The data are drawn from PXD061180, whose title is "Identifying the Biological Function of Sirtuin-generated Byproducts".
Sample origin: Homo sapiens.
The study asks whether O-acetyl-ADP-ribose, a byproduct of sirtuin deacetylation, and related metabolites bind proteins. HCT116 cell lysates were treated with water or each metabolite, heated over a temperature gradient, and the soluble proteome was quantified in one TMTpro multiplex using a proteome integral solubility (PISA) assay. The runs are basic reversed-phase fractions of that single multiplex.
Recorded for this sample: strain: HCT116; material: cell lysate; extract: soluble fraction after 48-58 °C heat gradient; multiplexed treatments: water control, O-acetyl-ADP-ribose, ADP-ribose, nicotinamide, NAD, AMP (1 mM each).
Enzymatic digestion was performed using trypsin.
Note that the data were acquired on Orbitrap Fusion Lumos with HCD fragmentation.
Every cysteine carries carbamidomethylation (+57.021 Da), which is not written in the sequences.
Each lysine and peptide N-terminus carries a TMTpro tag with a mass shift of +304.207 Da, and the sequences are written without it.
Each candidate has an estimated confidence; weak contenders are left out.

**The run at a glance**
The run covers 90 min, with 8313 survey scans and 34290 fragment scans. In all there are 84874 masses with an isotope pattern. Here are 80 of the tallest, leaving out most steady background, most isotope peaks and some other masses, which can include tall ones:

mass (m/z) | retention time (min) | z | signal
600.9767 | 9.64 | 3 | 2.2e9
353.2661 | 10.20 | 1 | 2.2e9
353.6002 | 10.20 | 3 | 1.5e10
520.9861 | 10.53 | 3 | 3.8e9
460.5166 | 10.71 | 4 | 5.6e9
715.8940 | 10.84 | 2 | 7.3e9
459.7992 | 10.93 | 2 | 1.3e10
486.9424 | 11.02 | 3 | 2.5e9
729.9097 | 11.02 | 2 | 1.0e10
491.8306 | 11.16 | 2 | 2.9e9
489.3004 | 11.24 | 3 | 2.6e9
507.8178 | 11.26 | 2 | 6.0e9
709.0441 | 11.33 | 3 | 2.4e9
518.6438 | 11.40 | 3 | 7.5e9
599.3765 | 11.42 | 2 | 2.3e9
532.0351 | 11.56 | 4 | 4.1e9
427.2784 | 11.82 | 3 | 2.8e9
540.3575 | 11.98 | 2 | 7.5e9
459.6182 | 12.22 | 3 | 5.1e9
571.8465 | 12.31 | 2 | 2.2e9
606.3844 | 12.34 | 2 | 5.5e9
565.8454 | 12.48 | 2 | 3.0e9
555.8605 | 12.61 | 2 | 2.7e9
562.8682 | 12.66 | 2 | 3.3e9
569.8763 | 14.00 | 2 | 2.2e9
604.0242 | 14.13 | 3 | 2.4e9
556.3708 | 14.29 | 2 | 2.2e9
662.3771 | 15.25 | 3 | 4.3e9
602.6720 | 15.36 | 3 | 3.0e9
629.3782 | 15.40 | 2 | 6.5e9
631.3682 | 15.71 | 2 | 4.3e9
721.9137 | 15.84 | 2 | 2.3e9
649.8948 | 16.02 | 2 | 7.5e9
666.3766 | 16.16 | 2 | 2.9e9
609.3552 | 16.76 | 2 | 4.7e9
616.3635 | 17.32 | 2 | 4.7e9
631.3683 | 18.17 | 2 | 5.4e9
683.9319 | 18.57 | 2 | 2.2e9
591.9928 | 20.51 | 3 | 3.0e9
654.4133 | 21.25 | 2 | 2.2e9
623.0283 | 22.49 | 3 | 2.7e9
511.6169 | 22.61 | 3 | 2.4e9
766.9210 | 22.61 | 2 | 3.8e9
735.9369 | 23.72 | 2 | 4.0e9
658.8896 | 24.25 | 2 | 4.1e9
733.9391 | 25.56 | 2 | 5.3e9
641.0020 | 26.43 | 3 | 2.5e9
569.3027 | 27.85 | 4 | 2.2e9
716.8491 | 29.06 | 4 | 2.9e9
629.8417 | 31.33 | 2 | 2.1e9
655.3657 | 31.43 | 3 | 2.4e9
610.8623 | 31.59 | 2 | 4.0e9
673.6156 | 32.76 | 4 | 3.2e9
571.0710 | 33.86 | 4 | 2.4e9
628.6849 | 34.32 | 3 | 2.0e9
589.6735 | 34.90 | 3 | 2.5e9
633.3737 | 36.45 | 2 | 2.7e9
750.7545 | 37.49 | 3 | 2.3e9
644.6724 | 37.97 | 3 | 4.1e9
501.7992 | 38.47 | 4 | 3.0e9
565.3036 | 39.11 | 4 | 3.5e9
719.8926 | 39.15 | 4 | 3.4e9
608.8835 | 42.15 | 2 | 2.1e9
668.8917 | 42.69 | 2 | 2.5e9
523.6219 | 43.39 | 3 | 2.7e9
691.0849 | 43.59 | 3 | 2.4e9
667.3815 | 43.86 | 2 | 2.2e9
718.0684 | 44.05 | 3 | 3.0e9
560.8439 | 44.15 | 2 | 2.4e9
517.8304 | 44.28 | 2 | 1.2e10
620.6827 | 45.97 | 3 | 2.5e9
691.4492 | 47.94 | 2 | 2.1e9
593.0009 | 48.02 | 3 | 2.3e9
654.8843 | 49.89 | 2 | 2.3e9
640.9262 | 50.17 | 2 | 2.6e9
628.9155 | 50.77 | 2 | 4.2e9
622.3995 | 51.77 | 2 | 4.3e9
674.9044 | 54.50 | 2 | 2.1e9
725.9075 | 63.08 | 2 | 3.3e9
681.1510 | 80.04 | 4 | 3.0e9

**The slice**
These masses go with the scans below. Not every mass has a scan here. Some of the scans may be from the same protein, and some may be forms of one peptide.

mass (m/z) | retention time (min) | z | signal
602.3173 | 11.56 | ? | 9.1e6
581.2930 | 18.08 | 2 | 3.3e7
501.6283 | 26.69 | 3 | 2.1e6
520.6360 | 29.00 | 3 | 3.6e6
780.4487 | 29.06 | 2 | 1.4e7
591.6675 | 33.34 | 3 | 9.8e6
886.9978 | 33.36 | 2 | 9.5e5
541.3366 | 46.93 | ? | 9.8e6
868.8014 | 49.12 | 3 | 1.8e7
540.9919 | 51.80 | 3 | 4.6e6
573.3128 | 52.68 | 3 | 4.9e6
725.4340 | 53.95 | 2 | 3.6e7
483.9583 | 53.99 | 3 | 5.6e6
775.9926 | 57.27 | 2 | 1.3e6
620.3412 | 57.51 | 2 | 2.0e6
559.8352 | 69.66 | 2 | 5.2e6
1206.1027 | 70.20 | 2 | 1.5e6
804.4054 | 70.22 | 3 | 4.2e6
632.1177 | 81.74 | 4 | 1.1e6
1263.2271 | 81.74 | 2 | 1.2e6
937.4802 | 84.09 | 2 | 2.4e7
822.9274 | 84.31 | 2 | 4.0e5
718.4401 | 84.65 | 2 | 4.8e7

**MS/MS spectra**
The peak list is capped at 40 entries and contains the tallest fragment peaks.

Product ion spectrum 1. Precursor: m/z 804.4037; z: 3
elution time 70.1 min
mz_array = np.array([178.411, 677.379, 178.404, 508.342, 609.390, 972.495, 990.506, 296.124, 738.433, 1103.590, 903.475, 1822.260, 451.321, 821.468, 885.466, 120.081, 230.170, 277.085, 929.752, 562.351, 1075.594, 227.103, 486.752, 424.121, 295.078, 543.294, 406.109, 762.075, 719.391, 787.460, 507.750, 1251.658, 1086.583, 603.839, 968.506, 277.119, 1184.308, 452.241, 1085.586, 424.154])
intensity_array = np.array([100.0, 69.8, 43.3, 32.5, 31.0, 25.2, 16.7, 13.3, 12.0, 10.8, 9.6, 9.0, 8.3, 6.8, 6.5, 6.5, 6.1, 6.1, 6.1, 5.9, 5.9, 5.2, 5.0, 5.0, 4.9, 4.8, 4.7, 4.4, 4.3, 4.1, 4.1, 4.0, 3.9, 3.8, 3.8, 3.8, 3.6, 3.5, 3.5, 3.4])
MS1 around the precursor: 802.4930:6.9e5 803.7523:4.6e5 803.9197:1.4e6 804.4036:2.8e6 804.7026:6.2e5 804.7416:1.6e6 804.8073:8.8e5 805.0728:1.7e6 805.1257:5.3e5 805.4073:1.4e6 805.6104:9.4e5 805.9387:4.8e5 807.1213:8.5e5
Annotated peaks:
451.321  y1
508.342  y2
609.390  y3
738.433  y4
885.466  y5
562.351  b3
677.379  b4
903.475  b6
990.506  b7
1103.590  b8
821.468  y5-CH4SO
968.506  y6-CH4SO
507.750  y6-H2O 2+
972.495  b7-H2O
1085.586  b8-H2O
1075.594  a8
227.103  int(PE)
277.085  int(EM(+15.99))
277.119  int(FE)
295.078  int(M(+15.99)M(+15.99))
406.109  int(EM(+15.99)M(+15.99)-H2O)
424.121  int(EM(+15.99)M(+15.99))
424.154  int(FEM(+15.99))
120.081  immonium F
1086.583  b8-H2O isotope
Likeliest peptide: GSLDPESIFEM(+15.99)M(+15.99)ETGK
Assignment confidence: very strong

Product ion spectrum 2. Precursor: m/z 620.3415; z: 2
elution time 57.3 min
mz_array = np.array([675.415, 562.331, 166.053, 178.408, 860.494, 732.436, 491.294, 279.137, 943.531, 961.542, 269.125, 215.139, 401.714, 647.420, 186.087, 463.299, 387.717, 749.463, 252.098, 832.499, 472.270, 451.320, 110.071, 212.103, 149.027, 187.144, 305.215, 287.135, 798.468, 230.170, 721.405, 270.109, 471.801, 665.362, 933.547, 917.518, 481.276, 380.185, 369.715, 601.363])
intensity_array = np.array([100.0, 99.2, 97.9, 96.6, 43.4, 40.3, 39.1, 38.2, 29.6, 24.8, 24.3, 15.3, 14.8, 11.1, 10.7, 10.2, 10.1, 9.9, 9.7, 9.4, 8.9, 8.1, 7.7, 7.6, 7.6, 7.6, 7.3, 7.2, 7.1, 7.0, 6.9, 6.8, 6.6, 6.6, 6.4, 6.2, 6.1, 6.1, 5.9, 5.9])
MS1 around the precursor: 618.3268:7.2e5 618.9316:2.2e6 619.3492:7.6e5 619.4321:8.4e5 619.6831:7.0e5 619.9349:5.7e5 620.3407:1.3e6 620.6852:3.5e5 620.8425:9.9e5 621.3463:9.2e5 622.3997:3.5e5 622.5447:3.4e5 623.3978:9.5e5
Annotated peaks:
166.053  y1
279.137  y2
380.185  y3
491.294  b1
562.331  b2
675.415  b3
732.436  b4
860.494  b5
961.542  b6
215.139  y2-CH4SO
943.531  b6-H2O
463.299  a1
647.420  a3
832.499  a5
933.547  a6
186.087  int(GQ)
269.125  int(GQT-H2O)
287.135  int(GQT)
305.215  tag ion
Likeliest peptide: WAIGQTLM(+15.99)
Assignment confidence: very strong

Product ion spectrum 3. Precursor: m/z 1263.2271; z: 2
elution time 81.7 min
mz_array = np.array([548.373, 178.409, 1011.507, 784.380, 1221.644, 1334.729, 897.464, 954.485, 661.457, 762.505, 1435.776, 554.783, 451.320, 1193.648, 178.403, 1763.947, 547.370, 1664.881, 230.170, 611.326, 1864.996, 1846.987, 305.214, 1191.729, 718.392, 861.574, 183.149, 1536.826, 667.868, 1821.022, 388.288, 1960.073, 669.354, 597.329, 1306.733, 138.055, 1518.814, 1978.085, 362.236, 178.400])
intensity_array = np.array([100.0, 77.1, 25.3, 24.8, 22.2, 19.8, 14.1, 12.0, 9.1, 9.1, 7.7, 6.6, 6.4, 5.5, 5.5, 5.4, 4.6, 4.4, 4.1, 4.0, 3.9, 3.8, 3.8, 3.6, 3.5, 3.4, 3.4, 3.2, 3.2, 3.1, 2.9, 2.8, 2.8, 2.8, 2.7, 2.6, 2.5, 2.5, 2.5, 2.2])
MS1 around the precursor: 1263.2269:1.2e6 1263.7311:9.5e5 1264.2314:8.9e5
Annotated peaks:
451.320  y1
548.373  y2
661.457  y3
762.505  y4
861.574  y5
1191.729  y8
362.236  b1
669.354  b4
784.380  b5
897.464  b6
954.485  b7
1011.507  b8
1221.644  b10
1334.729  b11
1435.776  b12
1536.826  b13
1664.881  b14
1763.947  b15
1864.996  b16
1978.085  b17
1518.814  b13-H2O
1846.987  b16-H2O
1960.073  b17-H2O
1193.648  a10
1306.733  a11
305.214  tag ion
Likeliest peptide: GSYGDLGGPIITTQVTIPK
Assignment confidence: very strong

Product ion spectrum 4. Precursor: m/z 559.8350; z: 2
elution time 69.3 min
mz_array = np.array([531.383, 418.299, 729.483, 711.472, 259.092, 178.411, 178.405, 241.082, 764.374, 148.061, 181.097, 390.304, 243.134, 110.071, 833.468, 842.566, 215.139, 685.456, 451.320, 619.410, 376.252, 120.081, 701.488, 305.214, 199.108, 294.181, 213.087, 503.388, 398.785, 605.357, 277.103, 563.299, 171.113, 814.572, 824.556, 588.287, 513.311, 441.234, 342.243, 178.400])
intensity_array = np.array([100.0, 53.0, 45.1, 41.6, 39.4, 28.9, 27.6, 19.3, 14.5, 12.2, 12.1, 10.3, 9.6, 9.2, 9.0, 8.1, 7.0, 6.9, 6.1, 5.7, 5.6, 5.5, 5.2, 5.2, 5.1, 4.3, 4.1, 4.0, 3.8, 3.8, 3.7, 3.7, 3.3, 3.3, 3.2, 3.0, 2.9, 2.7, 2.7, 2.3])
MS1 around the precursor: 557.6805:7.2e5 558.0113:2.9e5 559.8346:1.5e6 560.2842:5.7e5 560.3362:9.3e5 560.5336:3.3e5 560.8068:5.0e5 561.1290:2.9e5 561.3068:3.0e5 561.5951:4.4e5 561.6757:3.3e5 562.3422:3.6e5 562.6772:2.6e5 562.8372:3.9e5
Annotated peaks:
148.061  y1
277.103  y2
588.287  y5
418.299  b1
531.383  b2
729.483  b4
842.566  b5
259.092  y2-H2O
711.472  b4-H2O
824.556  b5-H2O
390.304  a1
503.388  a2
701.488  a4
814.572  a5
171.113  int(PT-CO)
181.097  int(PT-H2O)
199.108  int(PT)
215.139  int(TL)
243.134  int(LE)
441.234  int(PTLE)
305.214  tag ion
Likeliest peptide: IIPTLEE
Assignment confidence: strong

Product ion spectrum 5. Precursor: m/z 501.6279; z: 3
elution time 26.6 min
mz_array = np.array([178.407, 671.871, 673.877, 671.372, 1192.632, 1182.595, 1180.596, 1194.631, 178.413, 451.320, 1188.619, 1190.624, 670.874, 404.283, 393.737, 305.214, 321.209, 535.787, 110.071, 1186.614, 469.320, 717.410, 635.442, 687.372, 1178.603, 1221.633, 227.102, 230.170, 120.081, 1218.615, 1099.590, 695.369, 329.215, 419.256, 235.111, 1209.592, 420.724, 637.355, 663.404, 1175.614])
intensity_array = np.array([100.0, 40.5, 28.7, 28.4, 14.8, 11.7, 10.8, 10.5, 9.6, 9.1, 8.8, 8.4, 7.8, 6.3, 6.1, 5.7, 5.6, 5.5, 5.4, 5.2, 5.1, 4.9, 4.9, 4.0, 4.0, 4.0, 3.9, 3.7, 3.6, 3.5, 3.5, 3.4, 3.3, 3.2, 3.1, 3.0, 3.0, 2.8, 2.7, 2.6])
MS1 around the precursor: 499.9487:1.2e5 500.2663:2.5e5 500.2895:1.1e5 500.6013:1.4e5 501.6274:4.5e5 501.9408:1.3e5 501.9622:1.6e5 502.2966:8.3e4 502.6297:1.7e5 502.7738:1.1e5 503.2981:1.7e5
Annotated peaks:
451.320  y1
635.442  y3
393.737  y4 2+
1099.590  y7
404.283  b1
717.410  b4
305.214  tag ion
Likeliest peptide: VSPEEAIK with a sodium ion in place of a proton (+21.982 Da) (unlocalised)
Assignment confidence: weak

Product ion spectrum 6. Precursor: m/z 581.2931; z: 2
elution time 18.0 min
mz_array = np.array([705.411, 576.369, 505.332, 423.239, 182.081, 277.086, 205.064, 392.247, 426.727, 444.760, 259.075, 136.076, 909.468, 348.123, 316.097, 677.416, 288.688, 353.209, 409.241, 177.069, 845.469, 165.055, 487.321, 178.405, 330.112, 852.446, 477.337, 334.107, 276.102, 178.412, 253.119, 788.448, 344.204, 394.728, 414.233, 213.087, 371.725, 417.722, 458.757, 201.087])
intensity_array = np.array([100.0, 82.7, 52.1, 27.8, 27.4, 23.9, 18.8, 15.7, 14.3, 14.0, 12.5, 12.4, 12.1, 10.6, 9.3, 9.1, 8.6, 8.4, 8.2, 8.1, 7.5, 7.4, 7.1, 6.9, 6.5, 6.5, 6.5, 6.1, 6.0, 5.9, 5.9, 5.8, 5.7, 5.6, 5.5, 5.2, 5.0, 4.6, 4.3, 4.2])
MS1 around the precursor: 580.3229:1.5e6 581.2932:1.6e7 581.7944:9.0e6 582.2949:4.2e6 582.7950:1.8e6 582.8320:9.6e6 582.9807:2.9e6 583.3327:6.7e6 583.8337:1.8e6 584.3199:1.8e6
Annotated peaks:
182.081  y1
253.119  y2
392.247  b1
505.332  b2
576.369  b3
705.411  b4
852.446  b5
909.468  b6
487.321  b2-H2O
788.448  b5-CH4SO
845.469  b6-CH4SO
477.337  a2
677.416  a4
177.069  int(M(+15.99)G-CO)
201.087  int(AE)
205.064  int(M(+15.99)G)
259.075  int(EM(+15.99)-H2O)
276.102  int(M(+15.99)GA)
277.086  int(EM(+15.99))
316.097  int(EM(+15.99)G-H2O)
330.112  int(AEM(+15.99)-H2O)
334.107  int(EM(+15.99)G)
348.123  int(AEM(+15.99))
136.076  immonium Y
Likeliest peptide: SIAEM(+15.99)GAY
Assignment confidence: very strong

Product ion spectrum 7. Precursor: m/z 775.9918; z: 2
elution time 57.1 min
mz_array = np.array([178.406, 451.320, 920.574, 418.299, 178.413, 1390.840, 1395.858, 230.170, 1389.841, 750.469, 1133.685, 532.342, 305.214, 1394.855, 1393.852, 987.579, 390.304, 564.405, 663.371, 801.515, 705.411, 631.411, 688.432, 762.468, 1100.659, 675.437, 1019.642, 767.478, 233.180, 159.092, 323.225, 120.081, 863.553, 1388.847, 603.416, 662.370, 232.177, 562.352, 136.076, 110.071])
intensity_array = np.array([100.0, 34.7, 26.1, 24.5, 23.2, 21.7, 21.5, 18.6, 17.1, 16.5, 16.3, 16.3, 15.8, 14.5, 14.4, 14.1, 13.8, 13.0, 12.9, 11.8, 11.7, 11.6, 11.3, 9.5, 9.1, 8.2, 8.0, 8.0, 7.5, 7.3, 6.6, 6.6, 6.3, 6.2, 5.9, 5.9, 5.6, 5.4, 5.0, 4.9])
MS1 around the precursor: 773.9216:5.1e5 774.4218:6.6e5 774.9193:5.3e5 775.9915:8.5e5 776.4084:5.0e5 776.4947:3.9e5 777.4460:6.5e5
Annotated peaks:
451.320  y1
564.405  y2
750.469  y4
863.553  y5
920.574  y6
1019.642  y7
1133.685  y8
418.299  b1
532.342  b2
631.411  b3
688.432  b4
801.515  b5
987.579  b7
1100.659  b8
675.437  y3-H2O
390.304  a1
603.416  a3
767.478  prec-NH3 2+
305.214  tag ion
Likeliest peptide: INVGIGEIK
Assignment confidence: very strong

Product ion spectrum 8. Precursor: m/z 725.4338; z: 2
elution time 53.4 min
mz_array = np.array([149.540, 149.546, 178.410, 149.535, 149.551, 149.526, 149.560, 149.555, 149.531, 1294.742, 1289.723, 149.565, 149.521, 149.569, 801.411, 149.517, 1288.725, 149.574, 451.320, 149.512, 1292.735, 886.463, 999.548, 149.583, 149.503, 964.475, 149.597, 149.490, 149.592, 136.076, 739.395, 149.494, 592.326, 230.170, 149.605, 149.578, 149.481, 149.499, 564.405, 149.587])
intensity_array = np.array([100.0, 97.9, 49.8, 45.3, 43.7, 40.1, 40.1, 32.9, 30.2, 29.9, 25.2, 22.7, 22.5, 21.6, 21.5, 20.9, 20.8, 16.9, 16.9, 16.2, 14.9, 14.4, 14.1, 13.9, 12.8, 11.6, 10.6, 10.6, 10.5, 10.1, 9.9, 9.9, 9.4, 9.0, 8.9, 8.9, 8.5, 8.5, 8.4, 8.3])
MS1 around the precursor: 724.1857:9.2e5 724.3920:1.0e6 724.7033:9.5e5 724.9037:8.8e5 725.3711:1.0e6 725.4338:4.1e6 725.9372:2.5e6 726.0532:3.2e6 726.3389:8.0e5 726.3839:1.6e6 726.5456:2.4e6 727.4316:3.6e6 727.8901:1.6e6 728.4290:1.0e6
Annotated peaks:
451.320  y1
564.405  y2
592.326  b3
739.395  b4
886.463  b5
999.548  b6
Likeliest peptide: GTEFFLK
Assignment confidence: strong

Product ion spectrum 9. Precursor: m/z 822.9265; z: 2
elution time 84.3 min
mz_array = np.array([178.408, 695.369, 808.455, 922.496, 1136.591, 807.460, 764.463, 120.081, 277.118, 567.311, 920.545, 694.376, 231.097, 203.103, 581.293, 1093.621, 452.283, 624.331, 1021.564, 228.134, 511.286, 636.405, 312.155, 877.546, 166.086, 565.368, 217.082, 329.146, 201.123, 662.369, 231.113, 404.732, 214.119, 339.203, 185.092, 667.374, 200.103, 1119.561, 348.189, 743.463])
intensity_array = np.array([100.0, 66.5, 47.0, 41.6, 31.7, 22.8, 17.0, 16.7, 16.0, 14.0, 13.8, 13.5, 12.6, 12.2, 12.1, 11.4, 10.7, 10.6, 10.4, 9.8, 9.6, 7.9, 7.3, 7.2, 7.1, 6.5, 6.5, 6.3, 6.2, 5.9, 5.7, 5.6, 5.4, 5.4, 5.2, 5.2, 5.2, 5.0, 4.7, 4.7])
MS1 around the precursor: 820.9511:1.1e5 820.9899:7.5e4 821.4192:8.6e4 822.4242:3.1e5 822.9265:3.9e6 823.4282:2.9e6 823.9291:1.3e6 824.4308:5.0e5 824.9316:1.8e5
Annotated peaks:
166.086  y1
452.283  b1
567.311  b2
624.331  b3
695.369  b4
808.455  b5
922.496  b6
1021.564  b7
1136.591  b8
277.118  y2-H2O
1119.561  b8-NH3
667.374  a4
203.103  int(TE-CO)
214.119  int(NV)
228.134  int(LN)
231.097  int(TE)
329.146  int(NVD)
120.081  immonium F
Likeliest peptide: FDGALNVDLTEF
Assignment confidence: very strong

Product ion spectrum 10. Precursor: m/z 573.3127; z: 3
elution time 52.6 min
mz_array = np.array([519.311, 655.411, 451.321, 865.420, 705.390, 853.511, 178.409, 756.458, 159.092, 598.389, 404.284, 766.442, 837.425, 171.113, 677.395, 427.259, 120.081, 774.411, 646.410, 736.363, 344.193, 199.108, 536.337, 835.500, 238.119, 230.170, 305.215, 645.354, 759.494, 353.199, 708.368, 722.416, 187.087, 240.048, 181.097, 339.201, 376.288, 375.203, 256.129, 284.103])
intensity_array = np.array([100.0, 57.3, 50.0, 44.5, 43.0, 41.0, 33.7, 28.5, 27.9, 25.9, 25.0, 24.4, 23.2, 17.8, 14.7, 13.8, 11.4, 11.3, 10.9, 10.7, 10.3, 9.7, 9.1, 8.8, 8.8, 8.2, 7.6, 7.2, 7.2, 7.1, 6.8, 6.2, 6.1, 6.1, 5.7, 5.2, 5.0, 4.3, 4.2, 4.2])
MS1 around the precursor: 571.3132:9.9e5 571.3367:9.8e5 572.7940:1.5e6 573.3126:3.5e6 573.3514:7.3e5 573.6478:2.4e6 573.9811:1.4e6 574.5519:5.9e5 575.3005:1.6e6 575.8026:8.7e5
Annotated peaks:
451.321  y1
598.389  y2
655.411  y3
756.458  y4
853.511  y5
427.259  y5 2+
404.284  b1
519.311  b2
705.390  b3
865.420  b4
835.500  y5-H2O
376.288  a1
677.395  a3
837.425  a4
171.113  int(PT-CO)
181.097  int(PT-H2O)
199.108  int(PT)
238.119  int(PTG-H2O)
256.129  int(PTG)
120.081  immonium F
159.092  immonium W
305.215  tag ion
Likeliest peptide: VDWCPTGFK
Assignment confidence: very strong

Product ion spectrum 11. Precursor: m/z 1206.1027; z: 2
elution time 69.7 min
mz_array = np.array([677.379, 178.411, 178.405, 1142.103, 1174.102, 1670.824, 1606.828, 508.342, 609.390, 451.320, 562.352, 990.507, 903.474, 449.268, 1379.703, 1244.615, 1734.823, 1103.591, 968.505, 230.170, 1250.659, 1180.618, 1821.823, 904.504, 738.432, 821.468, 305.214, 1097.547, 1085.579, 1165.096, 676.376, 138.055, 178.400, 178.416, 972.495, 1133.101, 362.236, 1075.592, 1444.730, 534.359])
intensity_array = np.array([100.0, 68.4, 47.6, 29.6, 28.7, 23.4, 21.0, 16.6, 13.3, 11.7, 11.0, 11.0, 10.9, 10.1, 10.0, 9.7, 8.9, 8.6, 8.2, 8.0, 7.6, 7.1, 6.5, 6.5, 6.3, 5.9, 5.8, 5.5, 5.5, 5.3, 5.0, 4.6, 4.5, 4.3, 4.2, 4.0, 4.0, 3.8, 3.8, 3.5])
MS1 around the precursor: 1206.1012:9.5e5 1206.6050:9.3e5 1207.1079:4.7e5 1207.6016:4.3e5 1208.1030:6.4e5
The same neutral mass as scan 1, in a different charge state and at about the same time. Shared peaks include that scan's b4, b6, b7, b8, y1, y2, y3 and y4.
Annotated peaks:
451.320  y1
508.342  y2
609.390  y3
738.432  y4
1734.823  y12
362.236  b1
449.268  b2
562.352  b3
677.379  b4
903.474  b6
990.507  b7
1103.591  b8
1250.659  b9
1379.703  b10
821.468  y5-CH4SO
968.505  y6-CH4SO
1097.547  y7-CH4SO
1244.615  y8-CH4SO
1444.730  y10-CH4SO
1670.824  y12-CH4SO
972.495  b7-H2O
1085.579  b8-H2O
534.359  a3
1075.592  a8
1174.102  prec-CH4SO 2+
305.214  tag ion
Likeliest peptide: GSLDPESIFEM(+15.99)M(+15.99)ETGK
Assignment confidence: very strong

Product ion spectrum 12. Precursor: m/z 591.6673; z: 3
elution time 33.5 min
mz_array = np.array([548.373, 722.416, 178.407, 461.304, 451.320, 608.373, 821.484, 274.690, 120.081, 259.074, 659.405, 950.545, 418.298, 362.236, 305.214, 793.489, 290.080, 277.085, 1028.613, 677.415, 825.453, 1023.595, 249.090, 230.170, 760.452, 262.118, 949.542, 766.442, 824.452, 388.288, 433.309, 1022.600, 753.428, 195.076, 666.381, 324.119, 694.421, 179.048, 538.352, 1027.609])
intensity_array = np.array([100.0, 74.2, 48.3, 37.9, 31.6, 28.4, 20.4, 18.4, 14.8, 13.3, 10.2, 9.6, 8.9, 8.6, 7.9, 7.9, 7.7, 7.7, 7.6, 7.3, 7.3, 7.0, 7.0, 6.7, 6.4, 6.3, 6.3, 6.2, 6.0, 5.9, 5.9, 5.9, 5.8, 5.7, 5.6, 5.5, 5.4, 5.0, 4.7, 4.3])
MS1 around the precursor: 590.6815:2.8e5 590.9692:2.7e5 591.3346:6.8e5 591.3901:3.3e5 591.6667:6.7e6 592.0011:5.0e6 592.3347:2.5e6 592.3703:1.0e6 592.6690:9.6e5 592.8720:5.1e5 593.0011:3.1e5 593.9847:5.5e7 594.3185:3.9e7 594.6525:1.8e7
Annotated peaks:
451.320  y1
548.373  y2
274.690  y2 2+
677.415  y3
824.452  y4
362.236  b1
461.304  b2
608.373  b3
722.416  b4
821.484  b5
949.542  b6
659.405  y3-H2O
760.452  y4-CH4SO
433.309  a2
694.421  a4
793.489  a5
249.090  int(M(+15.99)E-CO)
259.074  int(M(+15.99)E-H2O)
262.118  int(FN)
277.085  int(M(+15.99)E)
120.081  immonium F
305.214  tag ion
Likeliest peptide: GVFNVQM(+15.99)EPK
Assignment confidence: very strong

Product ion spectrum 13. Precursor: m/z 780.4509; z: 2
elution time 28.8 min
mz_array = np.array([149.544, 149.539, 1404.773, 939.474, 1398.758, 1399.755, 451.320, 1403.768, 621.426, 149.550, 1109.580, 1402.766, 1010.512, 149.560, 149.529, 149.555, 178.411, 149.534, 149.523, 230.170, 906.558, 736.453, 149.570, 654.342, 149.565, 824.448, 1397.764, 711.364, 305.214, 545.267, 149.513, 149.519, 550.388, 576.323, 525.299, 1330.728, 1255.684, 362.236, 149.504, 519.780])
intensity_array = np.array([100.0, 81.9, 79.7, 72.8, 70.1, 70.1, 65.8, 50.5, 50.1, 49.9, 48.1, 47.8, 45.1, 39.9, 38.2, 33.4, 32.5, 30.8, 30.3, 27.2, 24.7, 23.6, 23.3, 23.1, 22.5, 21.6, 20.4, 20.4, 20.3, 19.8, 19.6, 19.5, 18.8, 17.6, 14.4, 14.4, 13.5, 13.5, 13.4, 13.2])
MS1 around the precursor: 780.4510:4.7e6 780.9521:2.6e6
Annotated peaks:
451.320  y1
550.388  y2
621.426  y3
736.453  y4
906.558  y6
362.236  b1
525.299  b2
654.342  b3
711.364  b4
824.448  b5
939.474  b6
1010.512  b7
1109.580  b8
305.214  tag ion
Likeliest peptide: GYEGIDAVK
Assignment confidence: very strong

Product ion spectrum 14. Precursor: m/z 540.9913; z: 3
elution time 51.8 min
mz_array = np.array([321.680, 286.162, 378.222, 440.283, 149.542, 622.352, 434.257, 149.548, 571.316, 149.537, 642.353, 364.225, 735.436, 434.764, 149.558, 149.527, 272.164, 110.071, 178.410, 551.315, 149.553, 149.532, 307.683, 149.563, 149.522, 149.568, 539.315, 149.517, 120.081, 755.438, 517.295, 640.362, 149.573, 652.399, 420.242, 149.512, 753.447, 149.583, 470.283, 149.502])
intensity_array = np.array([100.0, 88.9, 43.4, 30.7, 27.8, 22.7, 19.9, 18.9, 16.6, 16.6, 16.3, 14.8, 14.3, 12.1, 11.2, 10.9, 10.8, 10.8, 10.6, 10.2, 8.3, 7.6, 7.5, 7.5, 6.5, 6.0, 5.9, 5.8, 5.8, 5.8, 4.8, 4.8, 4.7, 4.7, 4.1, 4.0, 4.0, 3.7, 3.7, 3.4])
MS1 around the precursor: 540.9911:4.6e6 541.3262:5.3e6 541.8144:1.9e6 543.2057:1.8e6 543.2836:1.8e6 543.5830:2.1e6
Annotated peaks:
753.447  y4
571.316  b2
286.162  b2 2+
642.353  b3
321.680  b3 2+
755.438  b4
378.222  b4 2+
434.764  b5 2+
735.436  y4-H2O
110.071  immonium H
Likeliest peptide: HEAILSNTK
Assignment confidence: moderate

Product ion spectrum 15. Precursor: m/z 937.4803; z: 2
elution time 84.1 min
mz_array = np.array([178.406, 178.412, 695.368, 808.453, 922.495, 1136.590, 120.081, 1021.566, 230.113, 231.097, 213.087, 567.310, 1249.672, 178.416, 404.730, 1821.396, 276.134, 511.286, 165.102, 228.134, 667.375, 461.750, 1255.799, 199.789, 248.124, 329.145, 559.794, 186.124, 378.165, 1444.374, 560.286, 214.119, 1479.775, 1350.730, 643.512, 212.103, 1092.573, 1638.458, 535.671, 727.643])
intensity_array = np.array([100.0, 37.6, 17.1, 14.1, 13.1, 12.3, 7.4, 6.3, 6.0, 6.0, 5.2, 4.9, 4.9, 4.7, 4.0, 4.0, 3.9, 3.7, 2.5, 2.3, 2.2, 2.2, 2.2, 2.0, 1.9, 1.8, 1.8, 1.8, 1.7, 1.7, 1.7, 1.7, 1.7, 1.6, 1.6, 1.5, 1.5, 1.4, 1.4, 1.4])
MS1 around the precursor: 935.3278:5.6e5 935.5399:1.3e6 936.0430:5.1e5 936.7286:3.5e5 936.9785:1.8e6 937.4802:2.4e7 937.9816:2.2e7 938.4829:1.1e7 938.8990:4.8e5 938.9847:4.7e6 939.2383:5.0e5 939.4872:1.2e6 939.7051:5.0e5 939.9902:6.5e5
Relative to scan 9, the neutral mass is about 229.11 Da heavier. Shared peaks include scan 9's b2, b4, b5, b6, b7 and b8.
Annotated peaks:
248.124  y2
567.310  b2
695.368  b4
808.453  b5
922.495  b6
1021.566  b7
1136.590  b8
1249.672  b9
1350.730  b10
1479.775  b11
230.113  y2-H2O
231.097  y2-NH3
378.165  y3-NH3
667.375  a4
329.145  int(NVD)
120.081  immonium F
Likeliest peptide: FDGALNVDLTEFQT
Assignment confidence: very strong

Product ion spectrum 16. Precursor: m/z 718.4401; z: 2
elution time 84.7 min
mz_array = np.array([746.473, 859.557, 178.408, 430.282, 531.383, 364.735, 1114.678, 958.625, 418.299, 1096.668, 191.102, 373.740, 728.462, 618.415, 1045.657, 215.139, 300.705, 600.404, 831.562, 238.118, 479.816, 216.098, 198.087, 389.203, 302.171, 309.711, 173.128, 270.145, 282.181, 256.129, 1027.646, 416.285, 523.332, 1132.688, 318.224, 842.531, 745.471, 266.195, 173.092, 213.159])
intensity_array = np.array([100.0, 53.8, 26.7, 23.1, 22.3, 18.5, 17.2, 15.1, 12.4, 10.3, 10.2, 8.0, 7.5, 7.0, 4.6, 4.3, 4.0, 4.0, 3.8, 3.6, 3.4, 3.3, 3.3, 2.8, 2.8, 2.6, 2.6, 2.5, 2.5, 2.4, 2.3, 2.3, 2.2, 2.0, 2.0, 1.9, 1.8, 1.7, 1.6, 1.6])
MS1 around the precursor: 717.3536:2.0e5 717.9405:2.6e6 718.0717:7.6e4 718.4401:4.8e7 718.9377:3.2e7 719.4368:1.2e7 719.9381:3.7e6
Annotated peaks:
191.102  y2
418.299  b1
531.383  b2
618.415  b3
746.473  b4
859.557  b5
958.625  b6
1045.657  b7
1132.688  b8
173.092  y2-H2O
600.404  b3-H2O
728.462  b4-H2O
842.531  b5-NH3
1027.646  b7-H2O
1114.678  b8-H2O
831.562  a5
198.087  int(SQ-H2O)
213.159  int(IV)
215.139  int(IT)
216.098  int(SQ)
302.171  int(SIT)
389.203  int(SSIT)
Likeliest peptide: LISQIVSSITA
Assignment confidence: very strong

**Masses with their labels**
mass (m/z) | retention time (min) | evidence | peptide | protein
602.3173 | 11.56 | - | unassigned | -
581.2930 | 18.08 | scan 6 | SIAEM(+15.99)GAY | EIF2S1
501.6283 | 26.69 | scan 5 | VSPEEAIK with a sodium ion in place of a proton (+21.982 Da); the site is not settled (only a guess) | EIF2S1, if the peptide is right
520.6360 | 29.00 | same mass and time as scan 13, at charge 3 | GYEGIDAVK | EIF2S1
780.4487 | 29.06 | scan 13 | GYEGIDAVK | EIF2S1
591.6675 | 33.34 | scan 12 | GVFNVQM(+15.99)EPK | EIF2S1
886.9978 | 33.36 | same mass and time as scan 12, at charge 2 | GVFNVQM(+15.99)EPK | EIF2S1
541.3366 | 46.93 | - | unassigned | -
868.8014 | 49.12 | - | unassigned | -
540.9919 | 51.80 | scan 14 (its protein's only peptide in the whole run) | HEAILSNTK (uncertain) | NFATC1, if the peptide is right (rests on one peptide)
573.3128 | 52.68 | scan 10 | VDWCPTGFK | TUBA1B (or a close relative)
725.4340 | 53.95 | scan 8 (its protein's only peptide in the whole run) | GTEFFLK | NACC1 (rests on one peptide)
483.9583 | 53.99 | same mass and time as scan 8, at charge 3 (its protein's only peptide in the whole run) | GTEFFLK | NACC1 (rests on one peptide)
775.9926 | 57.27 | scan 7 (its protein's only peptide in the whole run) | INVGIGEIK | WLS (rests on one peptide)
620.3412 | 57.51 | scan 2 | WAIGQTLM(+15.99) | COMMD7
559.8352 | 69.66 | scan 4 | IIPTLEE | HNRNPK (or a close relative)
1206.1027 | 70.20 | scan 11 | GSLDPESIFEM(+15.99)M(+15.99)ETGK | EXOSC7
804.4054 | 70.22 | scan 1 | GSLDPESIFEM(+15.99)M(+15.99)ETGK | EXOSC7
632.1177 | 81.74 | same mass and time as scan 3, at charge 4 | GSYGDLGGPIITTQVTIPK | HNRNPK
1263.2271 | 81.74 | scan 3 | GSYGDLGGPIITTQVTIPK | HNRNPK
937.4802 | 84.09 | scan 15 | FDGALNVDLTEFQT | TUBA1B (or a close relative)
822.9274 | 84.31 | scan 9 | FDGALNVDLTEF | TUBA1B (or a close relative)
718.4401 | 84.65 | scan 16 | LISQIVSSITA | TUBA1B (or a close relative)

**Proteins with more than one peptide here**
- Scans 3 and 4: 2 peptides of Heterogeneous nuclear ribonucleoprotein K (HNRNPK, P61978). These scans cover residues 104-110 and 378-396 of its 463 residues. 1 of the peptides could also come from a close relative.
- Scans 6, 12 and 13: 3 peptides of Eukaryotic translation initiation factor 2 subunit 1 (EIF2S1, P05198). These scans cover residues 26-33, 201-209 and 267-276 of its 315 residues. Scan 5 may belong here too.
- Scans 9, 10, 15 and 16: 4 peptides of Tubulin alpha-1B chain (TUBA1B, P68363). These scans cover residues 230-240, 244-257 and 344-352 of its 451 residues. Each could also come from a close relative.